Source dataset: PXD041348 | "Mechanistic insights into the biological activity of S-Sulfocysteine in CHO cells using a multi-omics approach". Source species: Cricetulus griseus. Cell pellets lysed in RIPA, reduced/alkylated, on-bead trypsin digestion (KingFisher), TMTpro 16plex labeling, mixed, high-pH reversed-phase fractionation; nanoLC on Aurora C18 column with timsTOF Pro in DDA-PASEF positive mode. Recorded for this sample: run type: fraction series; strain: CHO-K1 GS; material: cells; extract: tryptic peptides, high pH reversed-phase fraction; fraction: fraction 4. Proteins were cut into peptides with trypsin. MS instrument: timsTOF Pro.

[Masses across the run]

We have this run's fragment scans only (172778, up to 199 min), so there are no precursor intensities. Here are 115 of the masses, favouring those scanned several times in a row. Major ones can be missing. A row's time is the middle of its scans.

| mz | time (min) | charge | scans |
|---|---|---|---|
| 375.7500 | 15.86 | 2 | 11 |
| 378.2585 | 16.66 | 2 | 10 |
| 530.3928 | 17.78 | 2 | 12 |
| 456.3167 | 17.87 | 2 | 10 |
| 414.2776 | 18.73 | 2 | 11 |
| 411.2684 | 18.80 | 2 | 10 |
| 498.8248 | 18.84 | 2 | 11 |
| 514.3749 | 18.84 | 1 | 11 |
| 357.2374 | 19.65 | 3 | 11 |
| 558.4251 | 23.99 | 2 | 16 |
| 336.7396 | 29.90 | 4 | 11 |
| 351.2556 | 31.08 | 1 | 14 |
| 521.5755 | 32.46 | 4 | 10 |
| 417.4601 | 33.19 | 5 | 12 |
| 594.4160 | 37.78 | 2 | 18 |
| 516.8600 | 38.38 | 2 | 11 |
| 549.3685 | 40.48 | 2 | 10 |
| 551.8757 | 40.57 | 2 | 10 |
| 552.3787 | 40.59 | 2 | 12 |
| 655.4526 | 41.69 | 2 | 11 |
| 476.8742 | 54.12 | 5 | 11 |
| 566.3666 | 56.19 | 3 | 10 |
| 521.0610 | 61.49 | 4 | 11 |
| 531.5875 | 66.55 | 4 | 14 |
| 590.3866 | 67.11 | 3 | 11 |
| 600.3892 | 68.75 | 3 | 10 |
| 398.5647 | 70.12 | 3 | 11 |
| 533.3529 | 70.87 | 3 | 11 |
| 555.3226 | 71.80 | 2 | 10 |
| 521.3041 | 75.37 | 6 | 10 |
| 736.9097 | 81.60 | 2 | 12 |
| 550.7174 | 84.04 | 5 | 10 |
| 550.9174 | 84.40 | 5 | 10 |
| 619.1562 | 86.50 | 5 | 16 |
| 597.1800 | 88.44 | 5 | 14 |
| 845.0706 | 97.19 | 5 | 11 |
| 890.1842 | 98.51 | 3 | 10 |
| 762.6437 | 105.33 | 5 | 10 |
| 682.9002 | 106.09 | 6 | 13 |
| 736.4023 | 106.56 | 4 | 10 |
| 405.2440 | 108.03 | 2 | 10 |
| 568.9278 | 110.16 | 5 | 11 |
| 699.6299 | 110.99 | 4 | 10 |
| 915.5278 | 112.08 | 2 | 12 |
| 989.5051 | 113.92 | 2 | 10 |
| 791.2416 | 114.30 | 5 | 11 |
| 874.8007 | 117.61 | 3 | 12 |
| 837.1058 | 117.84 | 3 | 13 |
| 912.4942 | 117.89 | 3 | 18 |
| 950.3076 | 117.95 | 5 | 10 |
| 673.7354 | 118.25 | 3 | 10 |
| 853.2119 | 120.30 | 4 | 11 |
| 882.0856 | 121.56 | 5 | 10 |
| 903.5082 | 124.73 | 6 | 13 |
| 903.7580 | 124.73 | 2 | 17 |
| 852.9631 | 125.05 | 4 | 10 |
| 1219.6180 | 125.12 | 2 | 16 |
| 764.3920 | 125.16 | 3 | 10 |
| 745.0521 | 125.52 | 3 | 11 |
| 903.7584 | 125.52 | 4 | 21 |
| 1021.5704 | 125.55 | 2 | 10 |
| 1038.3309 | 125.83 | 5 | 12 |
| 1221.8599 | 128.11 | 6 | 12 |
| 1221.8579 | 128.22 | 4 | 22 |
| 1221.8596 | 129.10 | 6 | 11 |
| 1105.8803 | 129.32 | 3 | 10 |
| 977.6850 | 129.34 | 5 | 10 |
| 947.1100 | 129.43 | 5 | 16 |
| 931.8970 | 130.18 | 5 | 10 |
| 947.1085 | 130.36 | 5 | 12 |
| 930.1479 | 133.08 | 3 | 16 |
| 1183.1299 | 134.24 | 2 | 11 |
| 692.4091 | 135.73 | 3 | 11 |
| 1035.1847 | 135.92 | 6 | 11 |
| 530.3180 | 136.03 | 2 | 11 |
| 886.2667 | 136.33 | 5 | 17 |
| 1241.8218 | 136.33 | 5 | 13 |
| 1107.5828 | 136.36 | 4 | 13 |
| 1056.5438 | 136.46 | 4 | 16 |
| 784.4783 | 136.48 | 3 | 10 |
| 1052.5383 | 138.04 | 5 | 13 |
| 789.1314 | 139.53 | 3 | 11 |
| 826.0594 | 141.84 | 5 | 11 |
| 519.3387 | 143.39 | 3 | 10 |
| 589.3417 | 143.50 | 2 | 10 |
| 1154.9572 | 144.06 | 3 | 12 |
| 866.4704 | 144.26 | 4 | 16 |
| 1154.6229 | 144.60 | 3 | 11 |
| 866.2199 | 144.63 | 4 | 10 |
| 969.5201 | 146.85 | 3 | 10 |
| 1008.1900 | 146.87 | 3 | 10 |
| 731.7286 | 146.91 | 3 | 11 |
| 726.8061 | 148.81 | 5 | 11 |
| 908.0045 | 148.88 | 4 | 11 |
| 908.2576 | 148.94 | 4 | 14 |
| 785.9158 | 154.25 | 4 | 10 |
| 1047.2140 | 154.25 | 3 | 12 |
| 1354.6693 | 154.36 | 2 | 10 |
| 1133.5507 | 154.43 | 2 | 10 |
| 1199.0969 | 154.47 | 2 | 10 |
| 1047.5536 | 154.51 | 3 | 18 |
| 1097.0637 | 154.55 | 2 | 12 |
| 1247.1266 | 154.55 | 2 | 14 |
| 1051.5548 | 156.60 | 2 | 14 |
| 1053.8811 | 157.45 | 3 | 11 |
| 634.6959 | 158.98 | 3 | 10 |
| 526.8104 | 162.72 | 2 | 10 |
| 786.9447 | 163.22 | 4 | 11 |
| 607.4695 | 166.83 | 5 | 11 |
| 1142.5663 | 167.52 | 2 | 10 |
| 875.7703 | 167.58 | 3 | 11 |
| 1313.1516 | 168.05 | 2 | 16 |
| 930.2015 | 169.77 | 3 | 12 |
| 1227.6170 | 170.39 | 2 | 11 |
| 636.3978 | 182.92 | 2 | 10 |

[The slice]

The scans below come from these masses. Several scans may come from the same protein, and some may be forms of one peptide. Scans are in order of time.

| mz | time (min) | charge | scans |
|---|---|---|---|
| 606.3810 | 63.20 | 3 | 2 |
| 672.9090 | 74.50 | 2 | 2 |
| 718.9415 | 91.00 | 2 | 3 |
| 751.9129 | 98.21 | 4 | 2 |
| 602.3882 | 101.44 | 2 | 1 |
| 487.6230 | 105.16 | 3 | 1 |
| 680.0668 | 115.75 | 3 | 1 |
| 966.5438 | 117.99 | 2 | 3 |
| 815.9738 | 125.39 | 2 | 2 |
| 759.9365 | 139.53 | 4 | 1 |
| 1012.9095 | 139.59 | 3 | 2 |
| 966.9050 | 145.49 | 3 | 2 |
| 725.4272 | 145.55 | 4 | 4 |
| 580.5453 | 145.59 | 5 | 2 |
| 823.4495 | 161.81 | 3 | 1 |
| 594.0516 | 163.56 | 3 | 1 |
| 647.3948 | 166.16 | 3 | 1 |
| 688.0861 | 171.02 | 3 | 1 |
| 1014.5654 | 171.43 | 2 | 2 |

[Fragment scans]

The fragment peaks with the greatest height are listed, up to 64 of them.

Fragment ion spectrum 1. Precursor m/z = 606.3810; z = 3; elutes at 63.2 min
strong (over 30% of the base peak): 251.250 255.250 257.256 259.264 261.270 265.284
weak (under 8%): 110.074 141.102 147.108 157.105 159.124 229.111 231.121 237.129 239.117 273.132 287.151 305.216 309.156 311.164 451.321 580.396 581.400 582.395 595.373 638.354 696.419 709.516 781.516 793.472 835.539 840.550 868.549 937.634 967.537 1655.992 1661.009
Annotation: tag ion 305.216; y1 451.321; y3 595.373; y4 696.419; a1 709.516; y5 793.472; b3 937.634; y7 967.537
First choice: [+304.2071]-K[+304.2071]ISSPTGSK[+304.2071], probability 90%
Source protein: Prohibitin (Phb2, A0A8C2QFN4)

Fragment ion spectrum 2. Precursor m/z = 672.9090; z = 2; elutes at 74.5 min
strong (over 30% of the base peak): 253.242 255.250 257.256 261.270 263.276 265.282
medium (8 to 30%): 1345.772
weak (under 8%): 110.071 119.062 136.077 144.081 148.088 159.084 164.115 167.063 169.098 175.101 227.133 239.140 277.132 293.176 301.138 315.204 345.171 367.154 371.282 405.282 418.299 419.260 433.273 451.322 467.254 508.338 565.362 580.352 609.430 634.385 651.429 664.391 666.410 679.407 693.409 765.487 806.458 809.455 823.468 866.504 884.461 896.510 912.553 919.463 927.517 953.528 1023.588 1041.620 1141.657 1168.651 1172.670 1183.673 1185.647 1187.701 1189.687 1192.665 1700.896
Annotation: a1 405.282; b1 433.273; y1 451.322; y2 508.338; y3 565.362; b2 580.352; precursor-NH3^2 664.391; y4 666.410; b3 679.407; y5 765.487; y6 912.553
First choice: [+304.2071]-QFVTGGK[+304.2071], probability 90%
Source protein: Vacuolar protein sorting-associated protein 41 homolog (Vps41, A0A8C2MLX3)

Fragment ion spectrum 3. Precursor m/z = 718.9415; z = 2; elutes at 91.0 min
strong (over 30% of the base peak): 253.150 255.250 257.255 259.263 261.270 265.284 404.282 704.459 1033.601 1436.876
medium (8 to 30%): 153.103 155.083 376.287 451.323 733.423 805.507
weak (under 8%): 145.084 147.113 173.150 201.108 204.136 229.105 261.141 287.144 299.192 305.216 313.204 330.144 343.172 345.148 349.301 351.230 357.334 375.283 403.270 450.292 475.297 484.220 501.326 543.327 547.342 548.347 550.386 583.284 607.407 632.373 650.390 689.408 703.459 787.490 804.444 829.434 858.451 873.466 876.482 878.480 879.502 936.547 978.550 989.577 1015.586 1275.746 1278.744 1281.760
Annotation: tag ion 305.216; int. PMT 330.144; a1 376.287; b1 404.282; y1 451.323; int. PMTPG 484.220; y2 550.386; int. PMTPGV 583.284; y3 607.407; b3 632.373; y4 704.459; b4 733.423; y5-H2O 787.490; y5 805.507; y6 936.547; y7-H2O 1015.586; y7 1033.601; precursor 1436.876
First choice: [+304.2071]-VPMTPGVK[+304.2071], probability 99%
Source protein: Calcium-transporting ATPase (Atp2a2, A0A8C2LKN4)

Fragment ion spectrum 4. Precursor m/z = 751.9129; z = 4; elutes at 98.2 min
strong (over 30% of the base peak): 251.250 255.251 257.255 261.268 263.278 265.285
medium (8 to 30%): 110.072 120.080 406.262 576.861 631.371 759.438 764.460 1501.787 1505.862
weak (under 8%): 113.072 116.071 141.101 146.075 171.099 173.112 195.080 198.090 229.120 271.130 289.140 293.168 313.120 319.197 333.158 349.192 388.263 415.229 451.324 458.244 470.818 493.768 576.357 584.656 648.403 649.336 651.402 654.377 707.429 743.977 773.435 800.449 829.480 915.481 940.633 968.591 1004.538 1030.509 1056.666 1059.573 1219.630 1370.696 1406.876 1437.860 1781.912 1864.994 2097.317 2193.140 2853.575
Annotation: imm(F) 120.080; b1 406.262; y1 451.324; y3^2 470.818; y5^2 576.861; b3 631.371; y7^2 707.429; b4 759.438; y9^2 829.480; b6-H2O 915.481; y3 940.633; b7 1004.538; b9 1219.630
First choice: [+304.2071]-TPQQSSASQQMLNFPDK[+304.2071]GK[+304.2071], probability 90%
Source protein: SWI/SNF complex subunit SMARCC2 isoform X20 (Smarcc2, A0A9J7J9G1)

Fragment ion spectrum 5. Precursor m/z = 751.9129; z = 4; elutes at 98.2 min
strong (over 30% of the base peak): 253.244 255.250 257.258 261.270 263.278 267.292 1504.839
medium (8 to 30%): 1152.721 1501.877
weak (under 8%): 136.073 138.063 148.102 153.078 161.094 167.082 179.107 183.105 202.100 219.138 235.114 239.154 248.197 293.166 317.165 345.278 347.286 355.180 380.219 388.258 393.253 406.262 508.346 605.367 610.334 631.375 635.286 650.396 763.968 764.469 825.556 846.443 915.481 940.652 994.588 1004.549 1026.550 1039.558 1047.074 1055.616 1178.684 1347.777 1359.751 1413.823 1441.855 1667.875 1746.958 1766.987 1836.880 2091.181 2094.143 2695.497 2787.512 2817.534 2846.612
The same precursor as scan 4 and at about the same time. Shared peaks include scan 4's b1, b3, b7 and y3.
Annotation: b1 406.262; y2 508.346; b3 631.375; y6^2 650.396; y8^2 763.968; b6-H2O 915.481; y3 940.652; b7 1004.549; y5 1152.721; y7 1413.823
First choice: [+304.2071]-TPQQSSASQQMLNFPDK[+304.2071]GK[+304.2071], probability 90%
Source protein: SWI/SNF complex subunit SMARCC2 isoform X20 (Smarcc2, A0A9J7J9G1)

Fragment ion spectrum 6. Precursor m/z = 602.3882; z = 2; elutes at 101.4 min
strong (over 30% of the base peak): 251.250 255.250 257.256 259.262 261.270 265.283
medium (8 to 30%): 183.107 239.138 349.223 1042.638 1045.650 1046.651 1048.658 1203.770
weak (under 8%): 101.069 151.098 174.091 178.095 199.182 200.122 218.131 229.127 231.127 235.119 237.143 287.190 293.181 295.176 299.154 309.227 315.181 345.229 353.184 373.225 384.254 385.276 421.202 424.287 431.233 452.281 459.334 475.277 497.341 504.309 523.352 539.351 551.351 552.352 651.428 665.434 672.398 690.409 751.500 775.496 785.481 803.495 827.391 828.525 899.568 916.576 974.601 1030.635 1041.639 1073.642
Annotation: y4-NH3 497.341; b2 504.309; b4-H2O 672.398; b4 690.409; a5 775.496; b5-H2O 785.481; b5 803.495; y7 828.525; b6 916.576; precursor 1203.770
First choice: [+304.2071]-AQVSLLIR, probability 75%
Source protein: Prohibitin (Phb2, A0A8C2QFN4), if the peptide is right

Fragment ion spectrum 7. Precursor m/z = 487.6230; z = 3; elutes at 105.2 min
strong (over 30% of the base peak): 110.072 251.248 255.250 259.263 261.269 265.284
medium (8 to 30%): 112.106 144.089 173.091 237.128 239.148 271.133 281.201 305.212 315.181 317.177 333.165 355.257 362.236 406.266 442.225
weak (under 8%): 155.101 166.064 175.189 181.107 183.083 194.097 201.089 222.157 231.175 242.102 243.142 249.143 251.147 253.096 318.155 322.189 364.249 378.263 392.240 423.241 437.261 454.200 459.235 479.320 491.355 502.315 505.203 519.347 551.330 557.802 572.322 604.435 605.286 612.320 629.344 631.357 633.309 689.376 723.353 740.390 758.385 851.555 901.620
Annotation: imm(H) 110.072; y5^2 315.181; y2 322.189; a1 378.263; b1 406.266; y3-NH3 442.225; a2 491.355; b2 519.347; y4 572.322; a3 604.435; y5-NH3 612.320; y5 629.344; y6-H2O 740.390; y6 758.385
First choice: [+304.2071]-TILAEGLHFR, probability 55%
Source protein: Prohibitin (Phb2, A0A8C2QFN4), if the peptide is right

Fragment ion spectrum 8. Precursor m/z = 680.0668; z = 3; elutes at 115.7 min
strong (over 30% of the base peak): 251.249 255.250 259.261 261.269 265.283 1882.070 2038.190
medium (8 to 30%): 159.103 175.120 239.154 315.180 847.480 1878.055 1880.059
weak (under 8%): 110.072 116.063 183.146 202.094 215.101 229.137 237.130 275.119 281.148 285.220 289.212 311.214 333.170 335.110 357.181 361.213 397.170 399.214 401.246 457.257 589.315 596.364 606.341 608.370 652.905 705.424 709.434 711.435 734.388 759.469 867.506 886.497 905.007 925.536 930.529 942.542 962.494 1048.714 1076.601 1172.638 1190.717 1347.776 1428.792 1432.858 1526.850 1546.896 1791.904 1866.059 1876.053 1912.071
Annotation: y1 175.120; y5-NH3 589.315; b5^2 596.364; y5 606.341; b6^2 652.905; y6 734.388; y7 847.480; b10-NH3^2 867.506; y8 962.494; y10 1172.638; b7 1432.858; b8 1546.896; precursor 2038.190
First choice: [+304.2071]-EK[+304.2071]PIDLQNFGLR, probability 90%
Source protein: a variant or close relative of SWI/SNF complex subunit SMARCC2 isoform X20 (Smarcc2, A0A9J7J9G1)

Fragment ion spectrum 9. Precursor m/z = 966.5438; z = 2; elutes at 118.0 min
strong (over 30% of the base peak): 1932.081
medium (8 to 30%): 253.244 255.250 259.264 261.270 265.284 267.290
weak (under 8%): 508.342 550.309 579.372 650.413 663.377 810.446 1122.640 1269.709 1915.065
Annotation: y2 508.342; y3 579.372; y4 650.413; b3 663.377; b4 810.446; y9 1122.640; y10 1269.709; precursor 1932.081
First choice: [+304.2071]-NMLFSGTNIAAGK[+304.2071], probability 90%
Source protein: Calcium-transporting ATPase (Atp2a2, A0A8C2LKN4)

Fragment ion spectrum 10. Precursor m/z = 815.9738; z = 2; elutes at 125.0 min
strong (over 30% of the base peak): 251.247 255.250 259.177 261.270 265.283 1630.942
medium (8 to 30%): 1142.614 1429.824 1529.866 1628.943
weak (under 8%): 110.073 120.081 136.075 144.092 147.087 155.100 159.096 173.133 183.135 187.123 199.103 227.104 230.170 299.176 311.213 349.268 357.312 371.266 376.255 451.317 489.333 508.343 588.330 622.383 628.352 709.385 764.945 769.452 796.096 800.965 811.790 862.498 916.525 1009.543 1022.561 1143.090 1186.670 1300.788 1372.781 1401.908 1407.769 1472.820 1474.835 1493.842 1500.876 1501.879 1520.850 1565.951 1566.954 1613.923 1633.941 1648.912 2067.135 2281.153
Annotation: imm(F) 120.081; b1 376.255; y1 451.317; b2 489.333; y2 508.343; y3 622.383; y8^2 628.352; y4 769.452; b5 862.498; y5 916.525; y7 1142.614; precursor 1630.942
First choice: [+304.2071]-ALPEFFNGK[+304.2071], probability 90%
Source protein: SWI/SNF complex subunit SMARCC2 isoform X20 (Smarcc2, A0A9J7J9G1)

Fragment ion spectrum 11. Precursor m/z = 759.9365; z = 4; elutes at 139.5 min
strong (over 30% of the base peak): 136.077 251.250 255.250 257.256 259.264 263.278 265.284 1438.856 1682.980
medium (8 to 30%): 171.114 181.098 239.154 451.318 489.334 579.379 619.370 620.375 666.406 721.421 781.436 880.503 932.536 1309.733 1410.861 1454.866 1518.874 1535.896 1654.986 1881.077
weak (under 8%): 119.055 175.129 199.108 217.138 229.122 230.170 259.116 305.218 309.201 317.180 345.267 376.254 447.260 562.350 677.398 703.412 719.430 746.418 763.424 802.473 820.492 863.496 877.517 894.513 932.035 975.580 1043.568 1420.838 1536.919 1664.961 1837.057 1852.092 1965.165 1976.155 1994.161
Annotation: imm(Y) 136.077; b1 376.254; y1 451.318; b2 489.334; y2-NH3 562.350; y2 579.379; int. GK[+304.2071]E 619.370; b3 620.375; y3 666.406; b4-H2O 703.412; b4 721.421; y4-H2O 763.424; y4 781.436; b5-H2O 802.473; b5 820.492; b6 877.517; y5 880.503; b12-H2O^2 932.035; b12-NH3^2 932.536; y6 1043.568; a8 1410.861; b8-H2O 1420.838; b8 1438.856; b9-NH3 1518.874; b9 1535.896; a10 1654.986; b10-H2O 1664.961; b10 1682.980; b12 1881.077; b13-H2O 1976.155; b13 1994.161
First choice: [+304.2071]-ALMTVGK[+304.2071]EPFPTIYVDSQK[+304.2071], probability 99%
Source protein: Asparagine--tRNA ligase, cytoplasmic (Nars1, A0A8C2NAQ1)

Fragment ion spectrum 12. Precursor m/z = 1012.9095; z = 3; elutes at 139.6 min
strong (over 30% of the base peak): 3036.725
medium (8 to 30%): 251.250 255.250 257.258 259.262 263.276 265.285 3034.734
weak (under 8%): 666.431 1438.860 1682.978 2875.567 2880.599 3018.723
Annotation: b8 1438.860; b10 1682.978; precursor 3036.725
First choice: [+304.2071]-ALMTVGK[+304.2071]EPFPTIYVDSQK[+304.2071], probability 60%
Source protein: Asparagine--tRNA ligase, cytoplasmic (Nars1, A0A8C2NAQ1), if the peptide is right

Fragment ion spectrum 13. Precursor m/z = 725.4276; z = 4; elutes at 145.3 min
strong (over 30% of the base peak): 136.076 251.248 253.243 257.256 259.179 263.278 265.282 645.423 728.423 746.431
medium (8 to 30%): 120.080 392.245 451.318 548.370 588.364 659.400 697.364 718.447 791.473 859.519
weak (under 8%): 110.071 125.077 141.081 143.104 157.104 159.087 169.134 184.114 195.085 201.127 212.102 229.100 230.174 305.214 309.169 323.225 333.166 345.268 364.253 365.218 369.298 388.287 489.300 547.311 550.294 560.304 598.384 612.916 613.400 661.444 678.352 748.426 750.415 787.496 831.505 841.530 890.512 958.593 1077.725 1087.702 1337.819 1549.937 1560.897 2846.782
Annotation: imm(F) 120.080; imm(Y) 136.076; tag ion 305.214; a1 364.253; b1 392.245; y1 451.318; b2 489.300; y2 548.370; b3 588.364; y3 645.423; b4 659.400; y7^2 718.447; b5-H2O 728.423; b5 746.431; int. PNFK[+304.2071] 791.473; b6 859.519; b7 958.593; y4 1077.725; y8 1549.937
First choice: [+304.2071]-SPVASIVYDLNPNFK[+304.2071]PPK[+304.2071], probability 99%
Source protein: Asparagine--tRNA ligase, cytoplasmic (Nars1, A0A8C2NAQ1)

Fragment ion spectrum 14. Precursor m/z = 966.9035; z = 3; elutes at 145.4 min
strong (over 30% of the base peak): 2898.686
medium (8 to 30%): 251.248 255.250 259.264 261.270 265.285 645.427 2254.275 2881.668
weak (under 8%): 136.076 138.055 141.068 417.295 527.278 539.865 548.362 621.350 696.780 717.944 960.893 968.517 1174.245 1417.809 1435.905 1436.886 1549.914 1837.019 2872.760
The same neutral mass as scan 13, in a different charge state and at about the same time. Shared peaks include scan 13's y2, y3 and y8.
Annotation: imm(Y) 136.076; y2 548.362; y3 645.427; precursor-H2O^3 960.893; y7 1435.905; y8 1549.914; b15 2254.275; precursor 2898.686
First choice: [+304.2071]-SPVASIVYDLNPNFK[+304.2071]PPK[+304.2071], probability 60%
Source protein: Asparagine--tRNA ligase, cytoplasmic (Nars1, A0A8C2NAQ1), if the peptide is right

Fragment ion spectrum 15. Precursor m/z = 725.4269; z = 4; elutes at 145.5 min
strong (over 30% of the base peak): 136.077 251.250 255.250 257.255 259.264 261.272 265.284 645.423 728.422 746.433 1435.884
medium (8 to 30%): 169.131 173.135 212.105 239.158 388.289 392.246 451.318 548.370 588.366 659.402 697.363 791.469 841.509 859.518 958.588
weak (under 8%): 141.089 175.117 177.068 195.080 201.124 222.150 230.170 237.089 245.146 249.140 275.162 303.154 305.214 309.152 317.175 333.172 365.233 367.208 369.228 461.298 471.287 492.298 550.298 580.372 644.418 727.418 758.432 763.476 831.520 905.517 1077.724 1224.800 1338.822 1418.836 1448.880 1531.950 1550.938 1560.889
The same precursor as scan 13 and at about the same time. Shared peaks include scan 13's b4, b5, b6, b7, y1, y2, y3 and y4.
Annotation: imm(Y) 136.077; tag ion 305.214; b1 392.246; y1 451.318; a2 461.298; b2-H2O 471.287; y2 548.370; b3 588.366; y3 645.423; b4 659.402; b5-H2O 728.422; b5 746.433; int. PNFK[+304.2071] 791.469; a6 831.520; b6-H2O 841.509; b6 859.518; b7 958.588; y4 1077.724; y5 1224.800; y6 1338.822; y7 1435.884
First choice: [+304.2071]-SPVASIVYDLNPNFK[+304.2071]PPK[+304.2071], probability 99%
Source protein: Asparagine--tRNA ligase, cytoplasmic (Nars1, A0A8C2NAQ1)

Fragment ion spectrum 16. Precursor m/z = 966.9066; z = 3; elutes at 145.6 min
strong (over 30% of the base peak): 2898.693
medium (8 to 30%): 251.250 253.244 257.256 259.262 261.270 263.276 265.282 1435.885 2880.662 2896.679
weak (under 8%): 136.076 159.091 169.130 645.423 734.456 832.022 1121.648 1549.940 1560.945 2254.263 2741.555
Annotation: imm(Y) 136.076; y3 645.423; b8 1121.648; y7 1435.885; y8 1549.940; b15 2254.263; precursor 2898.693
First choice: [+304.2071]-SPVASIVYDLNPNFK[+304.2071]PPK[+304.2071], probability 90%
Source protein: Asparagine--tRNA ligase, cytoplasmic (Nars1, A0A8C2NAQ1)

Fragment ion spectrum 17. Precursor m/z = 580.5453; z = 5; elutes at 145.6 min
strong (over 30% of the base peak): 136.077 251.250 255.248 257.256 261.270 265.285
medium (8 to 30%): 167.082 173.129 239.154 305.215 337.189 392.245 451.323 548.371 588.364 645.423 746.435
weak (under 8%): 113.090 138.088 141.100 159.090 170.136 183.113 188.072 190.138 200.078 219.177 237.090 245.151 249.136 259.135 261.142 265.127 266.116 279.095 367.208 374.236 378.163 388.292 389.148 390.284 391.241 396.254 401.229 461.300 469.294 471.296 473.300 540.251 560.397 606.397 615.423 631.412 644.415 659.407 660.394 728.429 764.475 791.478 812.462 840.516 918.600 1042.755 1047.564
The same neutral mass as scan 13, at another charge and at about the same time. The peaks in common include scan 13's b1, b3, b4, b5, y1, y2 and y3.
Annotation: imm(Y) 136.077; tag ion 305.215; int. VYD 378.163; b1 392.245; y1 451.323; a2 461.300; y2 548.371; b3 588.364; a4 631.412; y3 645.423; b4 659.407; b5-H2O 728.429; b5 746.435
First choice: [+304.2071]-SPVASIVYDLNPNFK[+304.2071]PPK[+304.2071], probability 90%
Source protein: Asparagine--tRNA ligase, cytoplasmic (Nars1, A0A8C2NAQ1)

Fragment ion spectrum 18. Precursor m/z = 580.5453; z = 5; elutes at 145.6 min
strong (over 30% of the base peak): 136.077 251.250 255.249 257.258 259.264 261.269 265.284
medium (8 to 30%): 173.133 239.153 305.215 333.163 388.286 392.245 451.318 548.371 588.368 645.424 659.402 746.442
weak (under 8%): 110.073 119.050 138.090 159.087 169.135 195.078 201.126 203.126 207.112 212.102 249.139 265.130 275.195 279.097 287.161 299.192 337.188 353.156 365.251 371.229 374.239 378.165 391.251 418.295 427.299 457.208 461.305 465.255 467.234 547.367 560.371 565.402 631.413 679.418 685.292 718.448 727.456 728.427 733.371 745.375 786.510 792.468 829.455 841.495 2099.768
Same precursor as scan 17 and at about the same time. Shared peaks include that scan's b1, b3, b4, b5, y1, y2 and y3.
Annotation: imm(Y) 136.077; tag ion 305.215; int. VASI 371.229; int. VYD 378.165; b1 392.245; y1 451.318; a2 461.305; y2 548.371; a3 560.371; b3 588.368; y3 645.424; b4 659.402; y7^2 718.448; b5-H2O 728.427; b5 746.442
First choice: [+304.2071]-SPVASIVYDLNPNFK[+304.2071]PPK[+304.2071], probability 90%
Source protein: Asparagine--tRNA ligase, cytoplasmic (Nars1, A0A8C2NAQ1)

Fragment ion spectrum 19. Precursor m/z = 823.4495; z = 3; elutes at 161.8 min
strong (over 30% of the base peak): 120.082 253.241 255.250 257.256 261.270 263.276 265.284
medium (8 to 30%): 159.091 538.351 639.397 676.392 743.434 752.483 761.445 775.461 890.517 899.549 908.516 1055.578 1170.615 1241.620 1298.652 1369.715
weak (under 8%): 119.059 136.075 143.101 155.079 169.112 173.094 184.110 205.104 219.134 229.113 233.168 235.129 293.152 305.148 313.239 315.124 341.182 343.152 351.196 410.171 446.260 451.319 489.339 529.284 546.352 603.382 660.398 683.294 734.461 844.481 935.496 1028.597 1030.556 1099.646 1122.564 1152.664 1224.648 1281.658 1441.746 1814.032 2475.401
Annotation: imm(F) 120.082; int. FFD 410.171; y1 451.319; b2 489.339; y2 538.351; b3 546.352; y3 639.397; b4 660.398; y4-H2O 734.461; b5-H2O 743.434; y4 752.483; b5 761.445; b6-H2O 890.517; y5 899.549; b6 908.516; y6 1028.597; b7 1055.578; y7 1099.646; y8-H2O 1152.664; b8 1170.615; b10-NH3 1281.658; b10 1298.652; b11 1369.715
First choice: [+304.2071]-AIGNTFFDAGAAEFLTSK[+304.2071], probability 99%
Source protein: Pyridine nucleotide-disulfide oxidoreductase domain-containing protein 1 (Pyroxd1, A0A8C2M8C8)

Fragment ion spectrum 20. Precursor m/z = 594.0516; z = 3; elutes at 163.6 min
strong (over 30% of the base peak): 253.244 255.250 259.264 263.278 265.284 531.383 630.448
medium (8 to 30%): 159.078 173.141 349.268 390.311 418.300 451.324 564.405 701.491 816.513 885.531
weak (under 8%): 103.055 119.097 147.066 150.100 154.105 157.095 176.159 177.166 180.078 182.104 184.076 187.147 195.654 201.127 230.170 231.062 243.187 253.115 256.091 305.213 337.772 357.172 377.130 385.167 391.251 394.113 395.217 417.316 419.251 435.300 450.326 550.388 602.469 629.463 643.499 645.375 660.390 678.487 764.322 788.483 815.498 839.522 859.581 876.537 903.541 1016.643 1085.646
Annotation: tag ion 305.213; a1 390.311; b1 418.300; y1 451.324; b2 531.383; y2 564.405; b3 630.448; b4 701.491; b5 816.513; y5-H2O 859.581; b6-H2O 885.531; b6 903.541; b7 1016.643; b8-H2O 1085.646
First choice: [+304.2071]-ILVADSLSLLK[+304.2071], probability 99%
Source protein: Vacuolar protein sorting-associated protein 41 homolog (Vps41, A0A8C2MLX3)

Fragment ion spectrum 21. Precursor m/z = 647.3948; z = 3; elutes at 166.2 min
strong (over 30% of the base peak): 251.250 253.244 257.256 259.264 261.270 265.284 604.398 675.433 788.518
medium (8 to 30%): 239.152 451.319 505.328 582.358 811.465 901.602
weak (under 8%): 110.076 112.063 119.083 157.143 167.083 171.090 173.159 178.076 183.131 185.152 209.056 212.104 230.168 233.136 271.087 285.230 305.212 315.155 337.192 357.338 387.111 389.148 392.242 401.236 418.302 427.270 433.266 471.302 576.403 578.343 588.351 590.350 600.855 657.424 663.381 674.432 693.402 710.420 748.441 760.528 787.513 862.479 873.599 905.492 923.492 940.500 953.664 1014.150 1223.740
Annotation: tag ion 305.212; b1 392.242; y1 451.319; b2 505.328; a3 576.403; y2 582.358; b3 604.398; b4-H2O 657.424; b4 675.433; y3 710.420; a5 760.528; b5 788.518; y4 811.465; b6 901.602; y5 940.500
First choice: [+304.2071]-SLVALLVETQMK[+304.2071], probability 99%
Source protein: SWI/SNF complex subunit SMARCC2 isoform X20 (Smarcc2, A0A9J7J9G1)

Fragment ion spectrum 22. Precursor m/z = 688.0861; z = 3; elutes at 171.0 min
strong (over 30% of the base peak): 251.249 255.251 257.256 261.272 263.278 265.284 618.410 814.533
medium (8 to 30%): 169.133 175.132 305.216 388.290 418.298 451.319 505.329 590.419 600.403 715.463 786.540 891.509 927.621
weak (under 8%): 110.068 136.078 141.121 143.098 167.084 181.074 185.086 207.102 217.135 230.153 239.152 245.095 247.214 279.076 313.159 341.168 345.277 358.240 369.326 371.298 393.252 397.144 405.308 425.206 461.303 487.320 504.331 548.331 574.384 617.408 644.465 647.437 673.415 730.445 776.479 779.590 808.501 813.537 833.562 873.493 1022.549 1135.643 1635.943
Annotation: tag ion 305.216; b1 418.298; y1 451.319; b2-H2O 487.320; b2 505.329; a3 590.419; b3-H2O 600.403; b3 618.410; y3 647.437; b4 715.463; y4 776.479; a5 786.540; b5 814.533; y5-H2O 873.493; y5 891.509; b6 927.621; y6 1022.549; y7 1135.643
First choice: [+304.2071]-ISLPVILMDET[-18.0106]LK[+304.2071], probability 70% / [+304.2071]-ISLPVILMDE[-18.0106]TLK[+304.2071], probability 10% / [+304.2071]-ISLPVILMD[-18.0106]ETLK[+304.2071], probability 5%
Source protein: Calcium-transporting ATPase (Atp2a2, A0A8C2LKN4)

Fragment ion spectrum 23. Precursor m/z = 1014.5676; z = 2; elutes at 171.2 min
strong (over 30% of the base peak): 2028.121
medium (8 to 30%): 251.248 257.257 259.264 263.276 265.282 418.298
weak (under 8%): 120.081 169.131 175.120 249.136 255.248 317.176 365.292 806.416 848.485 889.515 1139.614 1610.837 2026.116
Annotation: imm(F) 120.081; y1 175.120; b1 418.298; b4 848.485; y7 889.515; b6 1139.614; y12 1610.837; precursor 2028.121
First choice: [+304.2071]-IPWFQYPIIYDIR, probability 90%
Source protein: Prohibitin (Phb2, A0A8C2QFN4)

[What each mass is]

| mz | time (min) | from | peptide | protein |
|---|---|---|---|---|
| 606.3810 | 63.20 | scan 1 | [+304.2071]-K[+304.2071]ISSPTGSK[+304.2071] | Phb2 |
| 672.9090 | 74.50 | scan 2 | [+304.2071]-QFVTGGK[+304.2071] | Vps41 |
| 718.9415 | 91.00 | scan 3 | [+304.2071]-VPMTPGVK[+304.2071] | Atp2a2 |
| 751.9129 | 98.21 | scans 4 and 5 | [+304.2071]-TPQQSSASQQMLNFPDK[+304.2071]GK[+304.2071] | Smarcc2 |
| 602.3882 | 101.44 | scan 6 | [+304.2071]-AQVSLLIR (uncertain) | Phb2, if the peptide is right |
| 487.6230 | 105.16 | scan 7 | [+304.2071]-TILAEGLHFR (uncertain) | Phb2, if the peptide is right |
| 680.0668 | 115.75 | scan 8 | [+304.2071]-EK[+304.2071]PIDLQNFGLR | a variant or close relative of Smarcc2 |
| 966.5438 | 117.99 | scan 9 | [+304.2071]-NMLFSGTNIAAGK[+304.2071] | Atp2a2 |
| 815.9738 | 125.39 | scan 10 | [+304.2071]-ALPEFFNGK[+304.2071] | Smarcc2 |
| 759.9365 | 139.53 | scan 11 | [+304.2071]-ALMTVGK[+304.2071]EPFPTIYVDSQK[+304.2071] | Nars1 |
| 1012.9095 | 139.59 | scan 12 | [+304.2071]-ALMTVGK[+304.2071]EPFPTIYVDSQK[+304.2071] (uncertain) | Nars1, if the peptide is right |
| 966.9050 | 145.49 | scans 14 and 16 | [+304.2071]-SPVASIVYDLNPNFK[+304.2071]PPK[+304.2071] | Nars1 |
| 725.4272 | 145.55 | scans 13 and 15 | [+304.2071]-SPVASIVYDLNPNFK[+304.2071]PPK[+304.2071] | Nars1 |
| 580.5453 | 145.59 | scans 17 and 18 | [+304.2071]-SPVASIVYDLNPNFK[+304.2071]PPK[+304.2071] | Nars1 |
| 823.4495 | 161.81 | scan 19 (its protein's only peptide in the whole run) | [+304.2071]-AIGNTFFDAGAAEFLTSK[+304.2071] | Pyroxd1 (rests on one peptide) |
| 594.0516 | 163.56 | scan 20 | [+304.2071]-ILVADSLSLLK[+304.2071] | Vps41 |
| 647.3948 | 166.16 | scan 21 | [+304.2071]-SLVALLVETQMK[+304.2071] | Smarcc2 |
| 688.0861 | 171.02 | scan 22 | [+304.2071]-ISLPVILMDET[-18.0106]LK[+304.2071] (site uncertain) | Atp2a2 |
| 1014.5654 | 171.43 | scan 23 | [+304.2071]-IPWFQYPIIYDIR | Phb2 |

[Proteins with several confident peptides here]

- Scans 1 and 23: 2 peptides of Prohibitin (Phb2, A0A8C2QFN4). These scans cover residues 72-84 and 89-97 of its 298 residues. Scans 6 and 7 may belong here too.
- Scans 2 and 20: 2 peptides of Vacuolar protein sorting-associated protein 41 homolog (Vps41, A0A8C2MLX3). These scans cover residues 144-150 and 764-774 of its 854 residues.
- Scans 3, 9 and 22: 3 peptides of Calcium-transporting ATPase (Atp2a2, A0A8C2LKN4). These scans cover residues 206-218, 534-541 and 972-984 of its 1042 residues.
- Scans 4, 5, 8, 10 and 21: 4 peptides of SWI/SNF complex subunit SMARCC2 isoform X20 (Smarcc2, A0A9J7J9G1) or of its close relatives.
- Scans 11, 13, 15, 16, 17 and 18: 2 peptides of Asparagine--tRNA ligase, cytoplasmic (Nars1, A0A8C2NAQ1). These scans cover residues 43-61 and 379-396 of its 559 residues. Scans 12 and 14 may belong here too.